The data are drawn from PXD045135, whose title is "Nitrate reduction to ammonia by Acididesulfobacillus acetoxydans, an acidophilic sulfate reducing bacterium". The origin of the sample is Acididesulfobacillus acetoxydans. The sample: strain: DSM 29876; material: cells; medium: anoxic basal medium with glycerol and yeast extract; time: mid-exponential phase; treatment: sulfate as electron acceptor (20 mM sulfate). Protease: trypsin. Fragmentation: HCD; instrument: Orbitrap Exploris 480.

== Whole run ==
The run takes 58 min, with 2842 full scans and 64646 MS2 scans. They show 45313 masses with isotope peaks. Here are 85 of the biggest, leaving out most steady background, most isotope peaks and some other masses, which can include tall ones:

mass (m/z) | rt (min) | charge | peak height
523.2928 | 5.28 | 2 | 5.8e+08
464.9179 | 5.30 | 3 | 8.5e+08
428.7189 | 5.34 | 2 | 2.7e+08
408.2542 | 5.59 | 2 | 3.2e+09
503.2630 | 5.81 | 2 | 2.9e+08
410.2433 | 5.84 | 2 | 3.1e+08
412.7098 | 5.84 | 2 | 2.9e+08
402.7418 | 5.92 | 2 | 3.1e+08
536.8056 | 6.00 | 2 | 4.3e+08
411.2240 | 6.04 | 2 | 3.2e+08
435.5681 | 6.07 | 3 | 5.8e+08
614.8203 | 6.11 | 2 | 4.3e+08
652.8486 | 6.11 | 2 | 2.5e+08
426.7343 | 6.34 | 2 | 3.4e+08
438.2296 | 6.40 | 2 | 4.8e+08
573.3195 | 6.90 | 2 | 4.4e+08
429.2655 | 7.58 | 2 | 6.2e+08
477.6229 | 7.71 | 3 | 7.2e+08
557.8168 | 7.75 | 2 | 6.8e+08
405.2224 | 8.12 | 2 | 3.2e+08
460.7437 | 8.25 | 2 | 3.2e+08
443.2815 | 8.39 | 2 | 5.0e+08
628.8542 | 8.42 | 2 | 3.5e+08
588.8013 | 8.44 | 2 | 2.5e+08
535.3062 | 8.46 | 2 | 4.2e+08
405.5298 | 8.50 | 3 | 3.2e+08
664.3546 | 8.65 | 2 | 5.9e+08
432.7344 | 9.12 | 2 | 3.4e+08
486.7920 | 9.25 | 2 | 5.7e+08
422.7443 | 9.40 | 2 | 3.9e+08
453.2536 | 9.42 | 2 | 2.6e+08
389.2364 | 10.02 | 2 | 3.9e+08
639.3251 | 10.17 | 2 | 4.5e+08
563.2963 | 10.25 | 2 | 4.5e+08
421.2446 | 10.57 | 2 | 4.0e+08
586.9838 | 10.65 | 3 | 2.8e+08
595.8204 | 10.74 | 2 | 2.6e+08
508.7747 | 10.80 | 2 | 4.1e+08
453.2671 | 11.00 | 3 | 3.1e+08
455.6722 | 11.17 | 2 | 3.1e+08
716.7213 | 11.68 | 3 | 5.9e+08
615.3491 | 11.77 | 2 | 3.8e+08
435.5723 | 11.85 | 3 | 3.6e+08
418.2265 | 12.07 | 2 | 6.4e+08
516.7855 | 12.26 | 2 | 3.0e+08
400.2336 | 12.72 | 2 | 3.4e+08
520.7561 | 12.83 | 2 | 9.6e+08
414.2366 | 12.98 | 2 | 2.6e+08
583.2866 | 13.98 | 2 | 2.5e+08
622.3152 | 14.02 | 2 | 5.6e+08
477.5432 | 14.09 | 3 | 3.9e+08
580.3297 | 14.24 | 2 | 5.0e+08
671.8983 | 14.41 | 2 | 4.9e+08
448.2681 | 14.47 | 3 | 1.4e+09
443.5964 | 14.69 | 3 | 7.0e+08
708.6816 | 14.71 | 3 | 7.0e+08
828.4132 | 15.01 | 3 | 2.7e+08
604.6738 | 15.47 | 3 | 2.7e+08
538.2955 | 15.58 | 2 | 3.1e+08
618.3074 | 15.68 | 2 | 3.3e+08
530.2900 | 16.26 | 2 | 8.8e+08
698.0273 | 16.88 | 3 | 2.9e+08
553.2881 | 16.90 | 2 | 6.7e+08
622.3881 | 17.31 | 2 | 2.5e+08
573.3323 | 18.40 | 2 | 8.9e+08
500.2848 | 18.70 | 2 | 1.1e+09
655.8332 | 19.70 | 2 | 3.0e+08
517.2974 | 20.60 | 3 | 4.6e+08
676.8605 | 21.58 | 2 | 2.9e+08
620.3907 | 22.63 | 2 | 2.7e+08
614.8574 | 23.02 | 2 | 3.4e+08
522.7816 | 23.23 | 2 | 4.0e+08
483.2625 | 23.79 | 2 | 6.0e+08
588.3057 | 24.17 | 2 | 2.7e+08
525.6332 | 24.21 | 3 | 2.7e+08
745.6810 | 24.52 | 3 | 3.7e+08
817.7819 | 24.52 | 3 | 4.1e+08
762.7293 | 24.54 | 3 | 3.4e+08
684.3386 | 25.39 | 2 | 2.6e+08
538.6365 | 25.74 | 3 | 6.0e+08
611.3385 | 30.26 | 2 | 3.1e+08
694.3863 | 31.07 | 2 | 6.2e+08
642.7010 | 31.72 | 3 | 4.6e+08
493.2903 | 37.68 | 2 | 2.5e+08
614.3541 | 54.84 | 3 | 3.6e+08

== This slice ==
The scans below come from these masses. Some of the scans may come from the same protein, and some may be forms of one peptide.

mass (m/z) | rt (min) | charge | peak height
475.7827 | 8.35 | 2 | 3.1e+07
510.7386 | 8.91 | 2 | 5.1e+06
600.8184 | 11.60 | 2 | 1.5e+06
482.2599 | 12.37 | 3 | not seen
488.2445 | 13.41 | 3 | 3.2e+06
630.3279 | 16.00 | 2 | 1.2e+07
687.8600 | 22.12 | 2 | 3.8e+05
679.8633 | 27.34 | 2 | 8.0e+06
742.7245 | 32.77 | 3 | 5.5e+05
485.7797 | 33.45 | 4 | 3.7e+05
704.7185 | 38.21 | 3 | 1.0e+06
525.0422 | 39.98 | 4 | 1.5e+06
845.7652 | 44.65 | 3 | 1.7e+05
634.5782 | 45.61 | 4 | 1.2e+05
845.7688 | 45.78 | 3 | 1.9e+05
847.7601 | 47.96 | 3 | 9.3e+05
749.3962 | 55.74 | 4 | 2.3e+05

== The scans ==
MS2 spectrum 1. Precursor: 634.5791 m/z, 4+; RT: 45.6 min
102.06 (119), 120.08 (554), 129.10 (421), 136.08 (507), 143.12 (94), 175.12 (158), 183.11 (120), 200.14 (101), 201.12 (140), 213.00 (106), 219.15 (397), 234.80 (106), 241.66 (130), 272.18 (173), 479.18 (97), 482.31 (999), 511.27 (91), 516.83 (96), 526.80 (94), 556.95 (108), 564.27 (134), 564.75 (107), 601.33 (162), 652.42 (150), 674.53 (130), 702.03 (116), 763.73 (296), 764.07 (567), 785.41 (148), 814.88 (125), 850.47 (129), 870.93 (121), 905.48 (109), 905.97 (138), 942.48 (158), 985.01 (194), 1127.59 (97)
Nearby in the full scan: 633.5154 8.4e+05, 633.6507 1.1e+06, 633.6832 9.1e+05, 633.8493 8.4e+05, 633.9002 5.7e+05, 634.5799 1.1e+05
Annotated peaks:
ion	m/z
y1+ +R	175.12
y2+ +P	272.18
y4+ +PI	482.31
y4++	241.66
y6+ +GL	652.42
b9-H2O++	564.75
imm E	102.06
imm F	120.08
imm Y	136.08
Best candidate: MKMFEYMGKELFGQYGLPIPR
Reliability: 0.60
Protein: Succinate--CoA ligase [ADP-forming] subunit beta (sucC, A0A8S0WFY4), if the peptide is right

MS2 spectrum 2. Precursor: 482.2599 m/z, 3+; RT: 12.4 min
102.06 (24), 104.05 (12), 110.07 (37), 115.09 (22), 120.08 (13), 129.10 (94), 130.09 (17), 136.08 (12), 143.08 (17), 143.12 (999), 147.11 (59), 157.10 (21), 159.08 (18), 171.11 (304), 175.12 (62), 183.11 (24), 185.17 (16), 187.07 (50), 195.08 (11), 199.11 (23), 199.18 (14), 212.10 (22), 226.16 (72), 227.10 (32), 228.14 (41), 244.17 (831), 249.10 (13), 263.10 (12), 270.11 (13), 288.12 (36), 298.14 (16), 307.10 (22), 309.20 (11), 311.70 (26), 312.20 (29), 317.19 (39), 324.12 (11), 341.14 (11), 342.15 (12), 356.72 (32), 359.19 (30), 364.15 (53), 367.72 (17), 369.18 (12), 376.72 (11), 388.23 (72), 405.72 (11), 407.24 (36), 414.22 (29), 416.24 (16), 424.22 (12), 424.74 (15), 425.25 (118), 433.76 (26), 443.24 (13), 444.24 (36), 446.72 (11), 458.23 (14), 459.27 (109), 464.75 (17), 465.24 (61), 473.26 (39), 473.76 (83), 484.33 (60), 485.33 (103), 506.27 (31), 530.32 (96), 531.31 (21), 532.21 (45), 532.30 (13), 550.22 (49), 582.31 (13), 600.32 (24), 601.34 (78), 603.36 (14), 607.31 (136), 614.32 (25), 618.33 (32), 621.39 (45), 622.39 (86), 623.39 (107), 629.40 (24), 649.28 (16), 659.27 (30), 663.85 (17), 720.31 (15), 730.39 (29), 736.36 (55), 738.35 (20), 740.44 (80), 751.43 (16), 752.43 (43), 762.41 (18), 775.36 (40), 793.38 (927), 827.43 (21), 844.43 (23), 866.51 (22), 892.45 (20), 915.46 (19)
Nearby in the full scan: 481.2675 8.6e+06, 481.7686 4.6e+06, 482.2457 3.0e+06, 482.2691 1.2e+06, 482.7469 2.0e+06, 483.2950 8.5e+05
Annotated peaks:
ion	m/z
y1+ +R	175.12
y3+ +AA	317.19
y4+ +A	388.23
y5+ +A	459.27
y7+ +AA	601.34
y8+ +E	730.39
y9+ +P	827.43
y9++	414.22
y10++ +T	464.75
b4+	416.24
b6+ +TT	618.33
b8+ +PE	844.43
b9+ +A	915.46
b9++	458.23
b13++	600.32
y11-H2O++	506.27
imm E	102.06
imm M	104.05
Best candidate: GKMVTTPEAAAAAAR
Reliability: 0.90
Protein: Succinate--CoA ligase [ADP-forming] subunit beta (sucC, A0A8S0WFY4)
Further peaks fit a co-eluting peptide: AVGETFDPK, 2+, precursor 482.25. Ions: y1+ 147.11, b2+ 171.11, b3+ 228.14, y2+ 244.17, y3+ 359.19, y5+ 607.31, y7+ 793.38, y8+ 892.45

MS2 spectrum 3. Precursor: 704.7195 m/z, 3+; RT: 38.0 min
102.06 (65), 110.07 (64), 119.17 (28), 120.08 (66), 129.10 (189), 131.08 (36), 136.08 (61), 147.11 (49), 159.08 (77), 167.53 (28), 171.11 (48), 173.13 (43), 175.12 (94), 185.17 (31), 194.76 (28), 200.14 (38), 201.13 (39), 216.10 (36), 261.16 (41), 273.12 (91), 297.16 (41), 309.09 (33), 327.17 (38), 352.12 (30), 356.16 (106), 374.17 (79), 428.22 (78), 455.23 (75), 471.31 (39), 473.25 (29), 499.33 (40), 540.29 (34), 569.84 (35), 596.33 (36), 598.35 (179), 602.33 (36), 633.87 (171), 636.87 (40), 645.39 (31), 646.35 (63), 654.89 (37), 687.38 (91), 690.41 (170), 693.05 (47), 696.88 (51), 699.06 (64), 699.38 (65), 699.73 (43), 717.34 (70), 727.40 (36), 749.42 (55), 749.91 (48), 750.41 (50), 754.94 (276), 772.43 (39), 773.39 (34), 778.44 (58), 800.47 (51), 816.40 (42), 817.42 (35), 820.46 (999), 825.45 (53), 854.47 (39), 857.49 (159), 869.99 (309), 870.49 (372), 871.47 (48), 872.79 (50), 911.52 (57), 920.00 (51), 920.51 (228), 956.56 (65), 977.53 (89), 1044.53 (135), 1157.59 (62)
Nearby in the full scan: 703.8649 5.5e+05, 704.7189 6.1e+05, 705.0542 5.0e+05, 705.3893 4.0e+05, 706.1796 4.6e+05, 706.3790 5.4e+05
Annotated peaks:
ion	m/z
y1+ +R	175.12
y5+	602.33
y7+ +GI	772.43
y10++ +PLR	569.84
y11++ +G	598.35
y12++ +A	633.87
y13++ +L	690.41
y14++ +E	754.94
y15++ +M	820.46
y16++ +V	869.99
y17++ +T	920.51
y18++ +N	977.53
b2+ +TG	159.08
b3+ +N	273.12
b4+ +T	374.17
b5+ +V	473.25
b14++	699.38
y8-NH3+	911.52
b4-H2O+	356.16
b5-H2O+	455.23
a2+	131.08
int GI	171.11
int TV-CO	173.13
int TV	201.13
int NT	216.10
int LQGE	428.22
imm E	102.06
y16++ isotope	870.49
Best candidate: TGNTVMELAGPLRGILQGER
Reliability: 0.99
Protein: Probable nicotinate-nucleotide pyrophosphorylase [carboxylating] (DEACI_0556, A0A8S0WE80)

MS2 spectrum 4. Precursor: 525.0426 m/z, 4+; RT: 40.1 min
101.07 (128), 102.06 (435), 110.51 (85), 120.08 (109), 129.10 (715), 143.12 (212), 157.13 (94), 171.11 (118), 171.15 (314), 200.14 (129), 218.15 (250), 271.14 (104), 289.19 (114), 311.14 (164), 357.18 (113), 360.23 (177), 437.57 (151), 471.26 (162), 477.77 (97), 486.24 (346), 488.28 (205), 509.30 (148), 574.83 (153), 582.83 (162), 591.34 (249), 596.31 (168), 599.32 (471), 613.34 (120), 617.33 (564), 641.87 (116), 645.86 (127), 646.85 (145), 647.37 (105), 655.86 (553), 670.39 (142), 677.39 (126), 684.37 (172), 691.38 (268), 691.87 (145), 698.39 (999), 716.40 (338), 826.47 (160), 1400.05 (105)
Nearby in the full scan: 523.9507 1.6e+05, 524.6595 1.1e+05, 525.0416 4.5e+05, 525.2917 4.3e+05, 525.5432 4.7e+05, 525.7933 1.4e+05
Annotated peaks:
ion	m/z
y2+ +KA	218.15
y3+ +A	289.19
y4+ +A	360.23
y5+ +Q	488.28
y6+ +E	617.33
y7+ +V	716.40
b4+	486.24
b5+ +L	599.32
b6+ +V	698.39
b7+ +K	826.47
b8++ +Q	477.77
b10++ +LN	591.34
b11++ +E	655.86
b11+++	437.57
b12++ +A	691.38
y2-H2O+	200.14
y5-NH3+	471.26
y13-NH3++	691.87
b10-NH3++	582.83
b11-H2O++	646.85
a6+	670.39
int AV-CO	143.12
int AV	171.11
int QAA	271.14
imm Q	101.07
imm E	102.06
Best candidate: RVDDLVKQLNEAVEQAAKA
Reliability: 0.99
Protein: Prismane_assoc: hybrid cluster protein-associated redox disulfide domain (DEACI_0214, A0A8S0WHT9)

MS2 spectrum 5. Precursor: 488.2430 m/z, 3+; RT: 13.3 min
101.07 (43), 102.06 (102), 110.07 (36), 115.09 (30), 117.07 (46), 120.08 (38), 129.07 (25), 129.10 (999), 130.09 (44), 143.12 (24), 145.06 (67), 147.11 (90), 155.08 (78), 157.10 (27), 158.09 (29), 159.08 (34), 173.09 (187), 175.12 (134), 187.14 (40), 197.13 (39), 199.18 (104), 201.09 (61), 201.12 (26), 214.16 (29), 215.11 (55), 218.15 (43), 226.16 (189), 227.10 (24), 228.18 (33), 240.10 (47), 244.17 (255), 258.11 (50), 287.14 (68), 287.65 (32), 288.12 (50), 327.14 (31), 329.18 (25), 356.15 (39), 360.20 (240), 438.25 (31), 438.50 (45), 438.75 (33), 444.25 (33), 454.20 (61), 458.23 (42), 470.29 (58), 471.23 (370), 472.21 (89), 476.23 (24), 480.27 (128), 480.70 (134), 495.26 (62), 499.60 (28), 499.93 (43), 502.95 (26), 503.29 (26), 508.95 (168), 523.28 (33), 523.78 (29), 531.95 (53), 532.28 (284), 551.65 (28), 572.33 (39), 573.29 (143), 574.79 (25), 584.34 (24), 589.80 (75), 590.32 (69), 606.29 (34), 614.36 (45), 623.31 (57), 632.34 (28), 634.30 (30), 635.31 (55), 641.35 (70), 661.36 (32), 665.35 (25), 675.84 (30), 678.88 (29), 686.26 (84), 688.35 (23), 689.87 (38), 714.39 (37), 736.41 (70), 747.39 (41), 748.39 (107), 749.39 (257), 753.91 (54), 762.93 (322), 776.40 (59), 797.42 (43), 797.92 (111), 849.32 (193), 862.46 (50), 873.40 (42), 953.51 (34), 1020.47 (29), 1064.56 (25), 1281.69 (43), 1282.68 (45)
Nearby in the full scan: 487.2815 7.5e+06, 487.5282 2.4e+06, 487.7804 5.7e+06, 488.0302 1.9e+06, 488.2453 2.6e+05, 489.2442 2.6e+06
Annotated peaks:
ion	m/z
y1+ +K	147.11
y2+ +A	218.15
y4+ +EE	476.23
y5+ +P	573.29
y5++	287.14
y8+ +ADN	873.40
y9+ +F	1020.47
y10++ +K	574.79
y13++ +GGI	688.35
b2+ +SG	145.06
b6+	590.32
b7+ +A	661.36
b8+ +D	776.40
y1-H2O+	129.10
y1-NH3+	130.09
y2-NH3+	201.12
y3-H2O+	329.18
y4-H2O+	458.23
b6-H2O+	572.33
a2+	117.07
imm E	102.06
imm F	120.08
Best candidate: SGGIKFADNPEEAK
Reliability: 0.90
Protein: Succinate--CoA ligase [ADP-forming] subunit beta (sucC, A0A8S0WFY4)

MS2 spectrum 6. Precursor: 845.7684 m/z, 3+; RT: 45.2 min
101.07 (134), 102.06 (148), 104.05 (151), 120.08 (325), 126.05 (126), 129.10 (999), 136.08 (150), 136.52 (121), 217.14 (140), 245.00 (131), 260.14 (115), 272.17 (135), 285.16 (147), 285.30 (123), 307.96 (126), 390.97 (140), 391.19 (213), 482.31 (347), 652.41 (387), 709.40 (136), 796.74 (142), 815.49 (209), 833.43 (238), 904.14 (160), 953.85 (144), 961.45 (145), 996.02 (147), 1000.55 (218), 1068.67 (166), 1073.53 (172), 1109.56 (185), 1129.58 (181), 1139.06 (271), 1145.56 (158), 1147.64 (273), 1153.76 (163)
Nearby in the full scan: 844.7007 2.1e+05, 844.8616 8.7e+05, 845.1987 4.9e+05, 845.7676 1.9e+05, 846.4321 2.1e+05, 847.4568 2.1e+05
Annotated peaks:
ion	m/z
y2+ +PR	272.17
y4+ +PI	482.31
y6+ +GL	652.41
y7+ +Y	815.49
y9+ +GQ	1000.55
y10+ +F	1147.64
b2+ +MK	260.14
b3+ +M	391.19
y19-H2O++	1129.58
imm Q	101.07
imm E	102.06
imm M	104.05
imm F	120.08
imm Y	136.08
Best candidate: MKMFEYMGKELFGQYGLPIPR
Reliability: 0.90
Protein: Succinate--CoA ligase [ADP-forming] subunit beta (sucC, A0A8S0WFY4)

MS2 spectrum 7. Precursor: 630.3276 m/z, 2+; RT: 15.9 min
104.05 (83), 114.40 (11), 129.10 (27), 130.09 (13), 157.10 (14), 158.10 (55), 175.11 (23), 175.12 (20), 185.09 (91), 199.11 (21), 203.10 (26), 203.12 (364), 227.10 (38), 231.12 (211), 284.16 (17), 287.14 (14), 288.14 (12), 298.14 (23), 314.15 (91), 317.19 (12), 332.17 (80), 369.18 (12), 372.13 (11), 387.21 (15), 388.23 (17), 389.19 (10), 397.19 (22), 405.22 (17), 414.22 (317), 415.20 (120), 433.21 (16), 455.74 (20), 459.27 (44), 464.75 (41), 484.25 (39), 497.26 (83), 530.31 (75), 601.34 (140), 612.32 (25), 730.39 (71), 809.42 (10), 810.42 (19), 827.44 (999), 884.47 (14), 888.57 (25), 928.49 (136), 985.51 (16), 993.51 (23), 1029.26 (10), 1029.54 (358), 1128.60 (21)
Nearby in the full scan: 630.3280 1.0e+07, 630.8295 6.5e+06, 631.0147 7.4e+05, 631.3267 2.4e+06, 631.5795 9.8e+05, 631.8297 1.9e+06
Compared with scan 2, this peptide measures about 185.12 Da lighter. Shared peaks include scan 2's y3+, y4+, y5+, y7+, y8+, y9+, y9++ and y10++. Shifted by that mass: scan 2's b4+ to 231.12 (b2+ here), b6+ to 433.21 (b4+ here).
Annotated peaks:
ion	m/z
y1+ +R	175.12
y3+ +AA	317.19
y4+ +A	388.23
y5+ +A	459.27
y6+ +A	530.31
y7+ +A	601.34
y8+ +E	730.39
y9+ +P	827.44
y9++	414.22
y10+ +T	928.49
y10++	464.75
y11+ +T	1029.54
y12+ +V	1128.60
b2+ +MV	231.12
b3+ +T	332.17
b4+ +T	433.21
y9-H2O+	809.42
y9-NH3+	810.42
y9-H2O++	405.22
y10-H2O++	455.74
b3-H2O+	314.15
b4-H2O+	415.20
a2+	203.12
int TT-CO	175.11
int TT-H2O	185.09
int TP	199.11
int TT	203.10
int PE	227.10
int PEA	298.14
int PEAA	369.18
imm M	104.05
Best candidate: MVTTPEAAAAAAR
Reliability: 0.99
Protein: Succinate--CoA ligase [ADP-forming] subunit beta (sucC, A0A8S0WFY4)

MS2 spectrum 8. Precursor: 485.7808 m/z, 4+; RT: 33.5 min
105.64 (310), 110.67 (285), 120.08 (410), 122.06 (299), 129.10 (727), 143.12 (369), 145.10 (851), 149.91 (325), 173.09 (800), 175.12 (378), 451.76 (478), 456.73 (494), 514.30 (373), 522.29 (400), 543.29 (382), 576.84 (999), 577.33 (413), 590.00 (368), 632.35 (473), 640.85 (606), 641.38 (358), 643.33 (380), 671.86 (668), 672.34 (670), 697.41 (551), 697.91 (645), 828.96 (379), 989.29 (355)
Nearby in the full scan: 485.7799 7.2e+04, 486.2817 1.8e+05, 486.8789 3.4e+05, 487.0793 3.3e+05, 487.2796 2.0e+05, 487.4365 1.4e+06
Annotated peaks:
ion	m/z
y1+ +R	175.12
y9++	451.76
y11++ +HL	576.84
y12++ +Q	640.85
y13++ +L	697.41
y14+++ +F	514.30
y16+++ +LN	590.00
b2+ +TA	173.09
y12-NH3++	632.35
a2+	145.10
imm F	120.08
y13++ isotope	697.91
Best candidate: TALNFLQHLSGIATAARR
Reliability: 0.90
Protein: Probable nicotinate-nucleotide pyrophosphorylase [carboxylating] (DEACI_0556, A0A8S0WE80)

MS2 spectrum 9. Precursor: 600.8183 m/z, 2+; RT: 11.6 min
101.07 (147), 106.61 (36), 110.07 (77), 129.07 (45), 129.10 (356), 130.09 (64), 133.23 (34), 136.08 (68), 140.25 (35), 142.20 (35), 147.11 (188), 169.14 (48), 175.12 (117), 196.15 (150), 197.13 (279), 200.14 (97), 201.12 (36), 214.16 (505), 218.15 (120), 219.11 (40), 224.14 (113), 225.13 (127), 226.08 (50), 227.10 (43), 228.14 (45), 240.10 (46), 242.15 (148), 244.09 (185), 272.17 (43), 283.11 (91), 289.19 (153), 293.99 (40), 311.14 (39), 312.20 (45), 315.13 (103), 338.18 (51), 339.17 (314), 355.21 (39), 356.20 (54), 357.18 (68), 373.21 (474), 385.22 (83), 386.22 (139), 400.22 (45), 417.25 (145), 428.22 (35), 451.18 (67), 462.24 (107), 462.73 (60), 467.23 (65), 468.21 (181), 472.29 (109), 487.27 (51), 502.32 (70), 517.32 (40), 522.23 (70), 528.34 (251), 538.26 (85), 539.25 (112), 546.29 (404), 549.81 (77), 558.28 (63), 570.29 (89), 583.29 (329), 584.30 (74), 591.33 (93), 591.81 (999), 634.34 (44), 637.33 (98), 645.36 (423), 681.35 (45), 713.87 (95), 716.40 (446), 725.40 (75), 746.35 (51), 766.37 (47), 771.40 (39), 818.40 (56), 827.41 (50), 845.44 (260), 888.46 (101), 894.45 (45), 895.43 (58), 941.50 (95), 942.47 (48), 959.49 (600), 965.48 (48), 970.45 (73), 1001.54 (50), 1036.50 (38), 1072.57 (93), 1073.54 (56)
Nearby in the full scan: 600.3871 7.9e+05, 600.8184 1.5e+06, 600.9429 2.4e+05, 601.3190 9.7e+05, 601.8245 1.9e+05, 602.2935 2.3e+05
Annotated peaks:
ion	m/z
y1+ +K	147.11
y2+ +A	218.15
y3+ +A	289.19
y4+ +Q	417.25
y5+ +E	546.29
y6+ +V	645.36
y7+ +A	716.40
y8+ +E	845.44
y9+ +N	959.49
y10+ +L	1072.57
b2+ +QL	242.15
b3+ +N	356.20
y1-H2O+	129.10
y1-NH3+	130.09
y2-H2O+	200.14
y2-NH3+	201.12
y4-NH3+	400.22
b2-H2O+	224.14
b2-NH3+	225.13
b3-H2O+	338.18
b3-NH3+	339.17
b4-H2O+	467.23
b4-NH3+	468.21
b5-H2O+	538.26
b5-NH3+	539.25
b7-H2O+	766.37
b8-H2O+	894.45
b8-NH3+	895.43
b9-H2O+	965.48
b10-H2O+	1036.50
a1+	101.07
a2+	214.16
p-H2O++	591.81
int NE-H2O	226.08
int LN	228.14
int NE	244.09
int NEA	315.13
int LNEA	428.22
Best candidate: QLNEAVEQAAK
Reliability: 0.99
Protein: Prismane_assoc: hybrid cluster protein-associated redox disulfide domain (DEACI_0214, A0A8S0WHT9)

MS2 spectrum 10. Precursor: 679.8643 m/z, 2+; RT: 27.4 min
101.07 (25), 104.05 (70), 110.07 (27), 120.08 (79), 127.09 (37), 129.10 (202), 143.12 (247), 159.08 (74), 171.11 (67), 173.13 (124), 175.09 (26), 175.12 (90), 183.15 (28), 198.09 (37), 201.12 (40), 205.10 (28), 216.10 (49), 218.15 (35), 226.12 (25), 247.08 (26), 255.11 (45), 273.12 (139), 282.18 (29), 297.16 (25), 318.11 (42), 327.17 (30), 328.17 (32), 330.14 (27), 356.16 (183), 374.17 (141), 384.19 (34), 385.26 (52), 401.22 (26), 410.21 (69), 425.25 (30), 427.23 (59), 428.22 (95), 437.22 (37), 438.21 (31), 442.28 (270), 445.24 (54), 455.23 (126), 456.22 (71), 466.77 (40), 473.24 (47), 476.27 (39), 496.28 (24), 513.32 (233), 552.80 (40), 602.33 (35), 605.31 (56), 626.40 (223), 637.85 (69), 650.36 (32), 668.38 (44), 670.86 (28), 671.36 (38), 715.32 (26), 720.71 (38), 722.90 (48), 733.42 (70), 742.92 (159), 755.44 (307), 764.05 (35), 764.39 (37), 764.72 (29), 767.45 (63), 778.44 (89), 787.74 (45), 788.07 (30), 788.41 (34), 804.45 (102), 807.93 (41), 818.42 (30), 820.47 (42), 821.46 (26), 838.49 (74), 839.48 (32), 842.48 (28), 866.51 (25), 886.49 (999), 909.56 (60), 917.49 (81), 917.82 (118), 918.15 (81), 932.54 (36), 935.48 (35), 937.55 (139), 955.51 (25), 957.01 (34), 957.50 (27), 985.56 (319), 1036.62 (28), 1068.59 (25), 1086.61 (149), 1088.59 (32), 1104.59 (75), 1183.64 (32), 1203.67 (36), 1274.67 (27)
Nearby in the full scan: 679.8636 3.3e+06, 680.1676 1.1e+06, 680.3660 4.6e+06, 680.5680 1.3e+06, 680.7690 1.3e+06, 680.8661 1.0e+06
Compared with scan 3, this peptide measures about 753.42 Da lighter. The peaks in common include scan 3's b2+, b3+, b4+, b5+ and y1+.
Annotated peaks:
ion	m/z
y1+ +R	175.12
y3+ +PL	385.26
y4+ +G	442.28
y5+ +A	513.32
y6+ +L	626.40
y7+ +E	755.44
y8+ +M	886.49
y9+ +V	985.56
y10+ +T	1086.61
b2+ +TG	159.08
b3+ +N	273.12
b4+ +T	374.17
b5+ +V	473.24
y4-NH3+	425.25
y10-H2O+	1068.59
b3-H2O+	255.11
b4-H2O+	356.16
b5-H2O+	455.23
a5+	445.24
p-H2O++	670.86
int TV-CO	173.13
int NT-H2O	198.09
int TV	201.12
int NT	216.10
int AGP	226.12
imm M	104.05
p-H2O++ isotope	671.36
Best candidate: TGNTVMELAGPLR
Reliability: 0.99
Protein: Probable nicotinate-nucleotide pyrophosphorylase [carboxylating] (DEACI_0556, A0A8S0WE80)

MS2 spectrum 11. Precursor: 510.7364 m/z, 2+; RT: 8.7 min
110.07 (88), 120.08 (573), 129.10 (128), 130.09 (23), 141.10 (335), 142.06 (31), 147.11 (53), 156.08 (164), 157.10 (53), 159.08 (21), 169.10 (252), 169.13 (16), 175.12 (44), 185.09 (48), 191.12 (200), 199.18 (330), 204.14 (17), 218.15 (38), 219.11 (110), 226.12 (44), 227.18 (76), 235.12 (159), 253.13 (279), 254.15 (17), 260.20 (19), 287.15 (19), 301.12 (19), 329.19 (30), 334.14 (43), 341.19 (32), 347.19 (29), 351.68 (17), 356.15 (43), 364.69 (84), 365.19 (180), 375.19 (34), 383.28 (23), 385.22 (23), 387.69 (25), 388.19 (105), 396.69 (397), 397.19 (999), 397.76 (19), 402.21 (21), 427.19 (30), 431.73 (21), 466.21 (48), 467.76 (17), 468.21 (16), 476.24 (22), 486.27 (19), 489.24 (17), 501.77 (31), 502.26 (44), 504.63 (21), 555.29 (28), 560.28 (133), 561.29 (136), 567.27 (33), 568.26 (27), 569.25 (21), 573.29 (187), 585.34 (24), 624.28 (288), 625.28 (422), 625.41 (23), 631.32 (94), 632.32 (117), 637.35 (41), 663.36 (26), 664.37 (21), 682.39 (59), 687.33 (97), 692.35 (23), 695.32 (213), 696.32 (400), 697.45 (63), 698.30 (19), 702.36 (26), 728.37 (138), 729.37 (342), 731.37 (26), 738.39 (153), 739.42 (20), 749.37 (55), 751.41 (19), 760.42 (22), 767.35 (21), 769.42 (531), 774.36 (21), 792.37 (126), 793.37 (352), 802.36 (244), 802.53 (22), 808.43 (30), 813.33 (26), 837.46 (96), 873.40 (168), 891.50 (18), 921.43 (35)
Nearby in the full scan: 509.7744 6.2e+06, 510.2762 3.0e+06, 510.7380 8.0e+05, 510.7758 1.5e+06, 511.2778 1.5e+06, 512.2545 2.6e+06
Against scan 5, the neutral mass is about 442.25 Da lighter. Recurring here: scan 5's y1+, y2+, y4+, y5+, y5++ and y8+. Moved by the same mass: that scan's b7+ to 219.11 (b2+ here), b8+ to 334.14 (b3+ here).
Annotated peaks:
ion	m/z
y1+ +K	147.11
y2+ +A	218.15
y3+ +E	347.19
y4+ +E	476.24
y5+ +P	573.29
y5++	287.15
y6+ +N	687.33
y7+ +D	802.36
y8+ +A	873.40
b2+ +FA	219.11
b3+ +D	334.14
y1-H2O+	129.10
y1-NH3+	130.09
y3-H2O+	329.19
a2+	191.12
imm F	120.08
Best candidate: FADNPEEAK
Reliability: 0.99
Protein: Succinate--CoA ligase [ADP-forming] subunit beta (sucC, A0A8S0WFY4)

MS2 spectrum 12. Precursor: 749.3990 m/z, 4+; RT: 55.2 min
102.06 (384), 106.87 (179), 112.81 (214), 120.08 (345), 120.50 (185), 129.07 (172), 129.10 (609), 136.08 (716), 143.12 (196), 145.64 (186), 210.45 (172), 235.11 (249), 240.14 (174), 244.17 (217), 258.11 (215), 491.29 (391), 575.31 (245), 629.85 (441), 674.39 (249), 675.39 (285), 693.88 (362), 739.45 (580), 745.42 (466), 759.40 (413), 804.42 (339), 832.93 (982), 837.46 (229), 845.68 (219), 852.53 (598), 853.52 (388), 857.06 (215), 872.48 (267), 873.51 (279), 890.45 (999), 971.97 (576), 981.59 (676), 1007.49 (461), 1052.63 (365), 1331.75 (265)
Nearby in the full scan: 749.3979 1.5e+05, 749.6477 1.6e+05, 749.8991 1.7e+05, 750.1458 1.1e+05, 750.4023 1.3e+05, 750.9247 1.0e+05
Annotated peaks:
ion	m/z
y5+	575.31
y6+ +V	674.39
y7+ +A	745.42
y8+ +K	873.51
y12++	629.85
y13++ +Q	693.88
y14++ +M	759.40
y15++ +F	832.93
y16++ +D	890.45
y17++ +Y	971.97
y18++ +A	1007.49
b7+	739.45
b8+ +I	852.53
b9+ +E	981.59
b9++	491.29
b10+ +A	1052.63
int AY	235.11
int DAA	258.11
imm E	102.06
imm F	120.08
imm Y	136.08
Best candidate: AILREVGIEAYDFMQDAAQKAVELARS
Reliability: 0.90
Protein: Succinate--CoA ligase [ADP-forming] subunit beta (sucC, A0A8S0WFY4)

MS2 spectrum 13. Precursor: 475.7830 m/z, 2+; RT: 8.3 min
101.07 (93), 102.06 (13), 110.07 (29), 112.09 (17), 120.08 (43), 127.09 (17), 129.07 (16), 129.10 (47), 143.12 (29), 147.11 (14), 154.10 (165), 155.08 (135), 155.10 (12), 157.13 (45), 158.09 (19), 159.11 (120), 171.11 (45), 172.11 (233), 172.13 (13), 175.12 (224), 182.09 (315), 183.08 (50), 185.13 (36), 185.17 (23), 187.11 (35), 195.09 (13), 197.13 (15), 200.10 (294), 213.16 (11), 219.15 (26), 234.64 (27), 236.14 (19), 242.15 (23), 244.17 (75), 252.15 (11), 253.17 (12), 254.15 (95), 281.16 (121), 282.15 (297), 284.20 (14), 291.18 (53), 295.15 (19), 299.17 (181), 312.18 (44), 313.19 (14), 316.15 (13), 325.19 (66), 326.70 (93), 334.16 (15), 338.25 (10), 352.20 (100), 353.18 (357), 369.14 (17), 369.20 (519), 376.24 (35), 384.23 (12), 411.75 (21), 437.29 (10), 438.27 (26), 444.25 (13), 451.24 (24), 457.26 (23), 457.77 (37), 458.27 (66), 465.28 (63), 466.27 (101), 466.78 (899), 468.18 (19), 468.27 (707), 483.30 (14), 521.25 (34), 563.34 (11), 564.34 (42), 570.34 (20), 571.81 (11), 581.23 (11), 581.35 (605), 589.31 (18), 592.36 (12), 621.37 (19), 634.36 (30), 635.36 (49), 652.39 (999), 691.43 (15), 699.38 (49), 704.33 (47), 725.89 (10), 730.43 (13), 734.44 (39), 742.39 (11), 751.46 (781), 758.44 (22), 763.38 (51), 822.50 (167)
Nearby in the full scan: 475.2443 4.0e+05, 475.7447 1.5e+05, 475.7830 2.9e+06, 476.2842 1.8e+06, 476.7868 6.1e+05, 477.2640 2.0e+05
Annotated peaks:
ion	m/z
y1+ +R	175.12
y2+ +H	312.18
y3+ +G	369.20
y4+ +V	468.27
y4++	234.64
y5+ +L	581.35
y5++	291.18
y6+ +A	652.39
y6++	326.70
y7+ +V	751.46
y7++	376.24
y8+ +A	822.50
y8++	411.75
b2+ +QA	200.10
b3+ +V	299.17
b5+ +AL	483.30
y1-NH3+	158.09
y2-NH3+	295.15
y4-NH3+	451.24
y6-NH3+	635.36
y7-NH3+	734.44
b2-H2O+	182.09
b2-NH3+	183.08
b3-H2O+	281.16
b3-NH3+	282.15
b4-NH3+	353.18
b5-H2O+	465.28
b5-NH3+	466.27
b7-H2O+	621.37
b8-H2O+	758.44
a1+	101.07
a2+	172.11
p-H2O++	466.78
int AV-CO	143.12
int AL-CO	157.13
int AV	171.11
int AL	185.13
int LV-CO	185.17
int GH	195.09
int LV	213.16
int AVA	242.15
int VAL	284.20
imm H	110.07
imm R-NH3	112.09
Best candidate: QAVALVGHR
Reliability: 0.99
Protein: Probable nicotinate-nucleotide pyrophosphorylase [carboxylating] (DEACI_0556, A0A8S0WE80)

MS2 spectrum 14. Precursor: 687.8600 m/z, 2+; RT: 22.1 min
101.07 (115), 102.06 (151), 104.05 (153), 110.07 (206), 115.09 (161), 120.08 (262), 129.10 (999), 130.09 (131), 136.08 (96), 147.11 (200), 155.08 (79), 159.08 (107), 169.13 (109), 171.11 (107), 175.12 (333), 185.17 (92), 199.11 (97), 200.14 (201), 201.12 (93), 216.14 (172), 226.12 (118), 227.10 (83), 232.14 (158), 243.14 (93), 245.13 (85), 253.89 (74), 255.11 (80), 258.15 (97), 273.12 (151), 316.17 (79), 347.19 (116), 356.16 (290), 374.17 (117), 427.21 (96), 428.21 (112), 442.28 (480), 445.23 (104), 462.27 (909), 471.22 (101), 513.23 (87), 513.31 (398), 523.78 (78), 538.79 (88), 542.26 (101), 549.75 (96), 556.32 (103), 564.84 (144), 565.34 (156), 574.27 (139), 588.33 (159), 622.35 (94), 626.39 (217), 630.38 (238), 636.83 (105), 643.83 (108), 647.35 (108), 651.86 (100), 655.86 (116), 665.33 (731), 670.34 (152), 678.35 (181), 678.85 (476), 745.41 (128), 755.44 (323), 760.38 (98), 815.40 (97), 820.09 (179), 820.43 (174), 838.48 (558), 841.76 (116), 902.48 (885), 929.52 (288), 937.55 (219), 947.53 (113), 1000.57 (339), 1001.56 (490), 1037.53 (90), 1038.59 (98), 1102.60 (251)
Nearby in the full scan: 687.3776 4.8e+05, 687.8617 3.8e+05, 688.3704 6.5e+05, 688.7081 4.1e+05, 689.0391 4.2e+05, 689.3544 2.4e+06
Against scan 10, this peptide measures about 15.99 Da heavier. Shared peaks include that scan's b2+, b3+, b4+, y1+, y4+, y5+, y6+ and y7+. Shifted by that mass: that scan's y8+ to 902.48, y9+ to 1001.56, y10+ to 1102.60.
Annotated peaks:
ion	m/z
y1+ +R	175.12
y4+ +GPL	442.28
y5+ +A	513.31
y6+ +L	626.39
y7+ +E	755.44
y8+ +M(ox)	902.48
y9+ +V	1001.56
y10+ +T	1102.60
b2+ +TG	159.08
b3+ +N	273.12
b4+ +T	374.17
y8-CH4SO+	838.48
y9-CH4SO+	937.55
b3-H2O+	255.11
b4-H2O+	356.16
a3+	245.13
p-CH4SO++	655.86
p-H2O++	678.85
int AGP	226.12
imm E	102.06
imm M	104.05
Best candidate: TGNTVM(ox)ELAGPLR
Reliability: 0.99
Protein: Probable nicotinate-nucleotide pyrophosphorylase [carboxylating] (DEACI_0556, A0A8S0WE80)
Further peaks fit a co-eluting peptide: MNKAELVAAVAEK, 2+, precursor 687.38. Ions: y1+ 147.11, y3+ 347.19, b4+ 445.23, b5+ 574.27, y10+ 1000.57

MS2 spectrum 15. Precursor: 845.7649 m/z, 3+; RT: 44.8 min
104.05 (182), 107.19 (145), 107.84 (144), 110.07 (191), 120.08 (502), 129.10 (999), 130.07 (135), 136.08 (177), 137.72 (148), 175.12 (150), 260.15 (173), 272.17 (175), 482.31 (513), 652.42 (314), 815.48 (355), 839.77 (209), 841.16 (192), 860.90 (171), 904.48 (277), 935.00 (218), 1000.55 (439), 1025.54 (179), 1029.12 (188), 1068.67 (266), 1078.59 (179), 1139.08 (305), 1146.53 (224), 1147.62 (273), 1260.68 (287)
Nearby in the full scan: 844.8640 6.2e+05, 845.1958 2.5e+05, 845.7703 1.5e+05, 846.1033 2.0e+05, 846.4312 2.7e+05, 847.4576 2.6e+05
The same precursor as scan 6 and at about the same time. The peaks in common include that scan's b2+, y2+, y4+, y6+, y7+, y9+ and y10+.
Annotated peaks:
ion	m/z
y1+ +R	175.12
y2+ +P	272.17
y4+ +PI	482.31
y6+ +GL	652.42
y7+ +Y	815.48
y9+ +GQ	1000.55
y10+ +F	1147.62
y16++	935.00
b2+ +MK	260.15
b9+	1146.53
b14++	860.90
p-H2O+++	839.77
imm M	104.05
imm F	120.08
imm Y	136.08
Best candidate: MKMFEYMGKELFGQYGLPIPR
Reliability: 0.99
Protein: Succinate--CoA ligase [ADP-forming] subunit beta (sucC, A0A8S0WFY4)

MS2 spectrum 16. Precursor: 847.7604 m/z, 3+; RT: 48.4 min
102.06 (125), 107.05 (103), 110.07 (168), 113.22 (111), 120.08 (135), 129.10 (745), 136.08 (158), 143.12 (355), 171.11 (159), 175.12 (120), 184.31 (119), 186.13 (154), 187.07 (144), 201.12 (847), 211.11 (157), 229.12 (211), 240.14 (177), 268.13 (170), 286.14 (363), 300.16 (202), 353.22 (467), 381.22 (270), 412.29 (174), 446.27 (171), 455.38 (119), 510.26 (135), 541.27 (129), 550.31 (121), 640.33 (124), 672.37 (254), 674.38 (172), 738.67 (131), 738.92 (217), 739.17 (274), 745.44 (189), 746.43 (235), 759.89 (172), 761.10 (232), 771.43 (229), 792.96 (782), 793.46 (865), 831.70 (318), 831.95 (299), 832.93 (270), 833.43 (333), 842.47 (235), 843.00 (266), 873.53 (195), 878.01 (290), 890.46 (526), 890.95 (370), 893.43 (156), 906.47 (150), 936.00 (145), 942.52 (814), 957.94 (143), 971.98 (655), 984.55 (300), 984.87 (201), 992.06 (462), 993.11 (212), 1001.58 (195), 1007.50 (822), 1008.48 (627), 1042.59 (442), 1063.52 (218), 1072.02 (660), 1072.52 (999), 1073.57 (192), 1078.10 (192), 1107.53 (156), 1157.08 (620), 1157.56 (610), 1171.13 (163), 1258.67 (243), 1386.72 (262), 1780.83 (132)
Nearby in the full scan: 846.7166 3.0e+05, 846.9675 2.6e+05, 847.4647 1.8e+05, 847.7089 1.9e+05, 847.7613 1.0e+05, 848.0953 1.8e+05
Relative to scan 12, the neutral mass is about 453.31 Da lighter. Recurring here: that scan's y6+, y7+, y8+, y15++, y16++, y17++ and y18++. Moved by the same mass: that scan's b7+ to 286.14 (b3+ here).
Annotated peaks:
ion	m/z
y4+	446.27
y6+ +VE	674.38
y7+ +A	745.44
y8+ +K	873.53
y9+ +Q	1001.58
y12+ +DAA	1258.67
y13+ +Q	1386.72
y15++ +FM	832.93
y16++ +D	890.46
y17++ +Y	971.98
y18++ +A	1007.50
y19++ +E	1072.02
y21++ +GI	1157.08
b2+ +EV	229.12
b3+ +G	286.14
y9-NH3+	984.55
y19-NH3++	1063.52
b2-H2O+	211.11
b3-H2O+	268.13
b4-H2O+	381.22
b5-H2O+	510.26
a1+	102.06
a2+	201.12
int GIE	300.16
imm F	120.08
imm Y	136.08
y15++ isotope	833.43
y19++ isotope	1072.52
Best candidate: EVGIEAYDFMQDAAQKAVELARS
Reliability: 0.90
Protein: Succinate--CoA ligase [ADP-forming] subunit beta (sucC, A0A8S0WFY4)

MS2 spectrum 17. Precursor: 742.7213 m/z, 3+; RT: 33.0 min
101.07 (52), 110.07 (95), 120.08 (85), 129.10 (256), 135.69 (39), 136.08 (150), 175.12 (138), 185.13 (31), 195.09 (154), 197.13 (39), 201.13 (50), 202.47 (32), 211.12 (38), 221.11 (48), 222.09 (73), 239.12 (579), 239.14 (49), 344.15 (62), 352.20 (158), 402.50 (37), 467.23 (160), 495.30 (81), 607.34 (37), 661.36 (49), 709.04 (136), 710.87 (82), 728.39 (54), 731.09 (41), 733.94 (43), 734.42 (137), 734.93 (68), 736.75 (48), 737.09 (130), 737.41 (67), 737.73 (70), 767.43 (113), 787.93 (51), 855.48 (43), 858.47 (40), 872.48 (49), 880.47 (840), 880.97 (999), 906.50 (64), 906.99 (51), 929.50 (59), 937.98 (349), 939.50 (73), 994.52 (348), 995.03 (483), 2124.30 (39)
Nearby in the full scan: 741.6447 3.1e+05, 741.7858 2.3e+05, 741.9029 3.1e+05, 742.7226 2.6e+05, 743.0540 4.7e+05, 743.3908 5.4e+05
Annotated peaks:
ion	m/z
y1+ +R	175.12
y8++	495.30
y12++	710.87
y13++ +L	767.43
y15++ +PE	880.47
y16++ +D	937.98
y17++ +I	994.52
b2+ +TH	239.12
b3+ +I	352.20
b4+ +D	467.23
b2-H2O+	221.11
a2+	211.12
int IA	185.13
imm Q	101.07
imm H	110.07
imm F	120.08
y15++ isotope	880.97
y17++ isotope	995.03
Best candidate: THIDPELGMQDFIAREVVR
Reliability: 0.90
Protein: Succinate--CoA ligase [ADP-forming] subunit beta (sucC, A0A8S0WFY4)

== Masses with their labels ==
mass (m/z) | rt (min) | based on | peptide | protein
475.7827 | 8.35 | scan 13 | QAVALVGHR | Probable nicotinate-nucleotide pyrophosphorylase [carboxylating] (A0A8S0WE80)
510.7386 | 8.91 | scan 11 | FADNPEEAK | sucC
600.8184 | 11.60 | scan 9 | QLNEAVEQAAK | Prismane_assoc: hybrid cluster protein-associated redox disulfide domain (A0A8S0WHT9)
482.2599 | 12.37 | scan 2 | GKMVTTPEAAAAAAR | sucC
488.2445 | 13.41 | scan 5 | SGGIKFADNPEEAK | sucC
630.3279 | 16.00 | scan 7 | MVTTPEAAAAAAR | sucC
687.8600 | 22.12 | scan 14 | TGNTVM(ox)ELAGPLR | Probable nicotinate-nucleotide pyrophosphorylase [carboxylating] (A0A8S0WE80)
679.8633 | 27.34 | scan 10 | TGNTVMELAGPLR | Probable nicotinate-nucleotide pyrophosphorylase [carboxylating] (A0A8S0WE80)
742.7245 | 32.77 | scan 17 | THIDPELGMQDFIAREVVR | sucC
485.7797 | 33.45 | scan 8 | TALNFLQHLSGIATAARR | Probable nicotinate-nucleotide pyrophosphorylase [carboxylating] (A0A8S0WE80)
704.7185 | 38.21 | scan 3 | TGNTVMELAGPLRGILQGER | Probable nicotinate-nucleotide pyrophosphorylase [carboxylating] (A0A8S0WE80)
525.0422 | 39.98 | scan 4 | RVDDLVKQLNEAVEQAAKA | Prismane_assoc: hybrid cluster protein-associated redox disulfide domain (A0A8S0WHT9)
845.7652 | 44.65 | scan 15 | MKMFEYMGKELFGQYGLPIPR | sucC
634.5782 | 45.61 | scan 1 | MKMFEYMGKELFGQYGLPIPR (uncertain) | sucC, if the peptide is right
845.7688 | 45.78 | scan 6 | MKMFEYMGKELFGQYGLPIPR | sucC
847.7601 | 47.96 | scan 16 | EVGIEAYDFMQDAAQKAVELARS | sucC
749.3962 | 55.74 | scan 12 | AILREVGIEAYDFMQDAAQKAVELARS | sucC

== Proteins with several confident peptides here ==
- Scans 2, 5, 6, 7, 11, 12, 15, 16 and 17: 8 peptides of Succinate--CoA ligase [ADP-forming] subunit beta (sucC, A0A8S0WFY4). These scans cover residues 1-36, 56-69, 136-154 and 345-371 of its 371 residues. Scan 1 may belong here too.
- Scans 3, 8, 10, 13 and 14: 4 peptides of Probable nicotinate-nucleotide pyrophosphorylase [carboxylating] (DEACI_0556, A0A8S0WE80). These scans cover residues 78-115 and 224-232 of its 297 residues.
- Scans 4 and 9: 2 peptides of Prismane_assoc: hybrid cluster protein-associated redox disulfide domain (DEACI_0214, A0A8S0WHT9). These scans cover residues 50-68 of its 68 residues.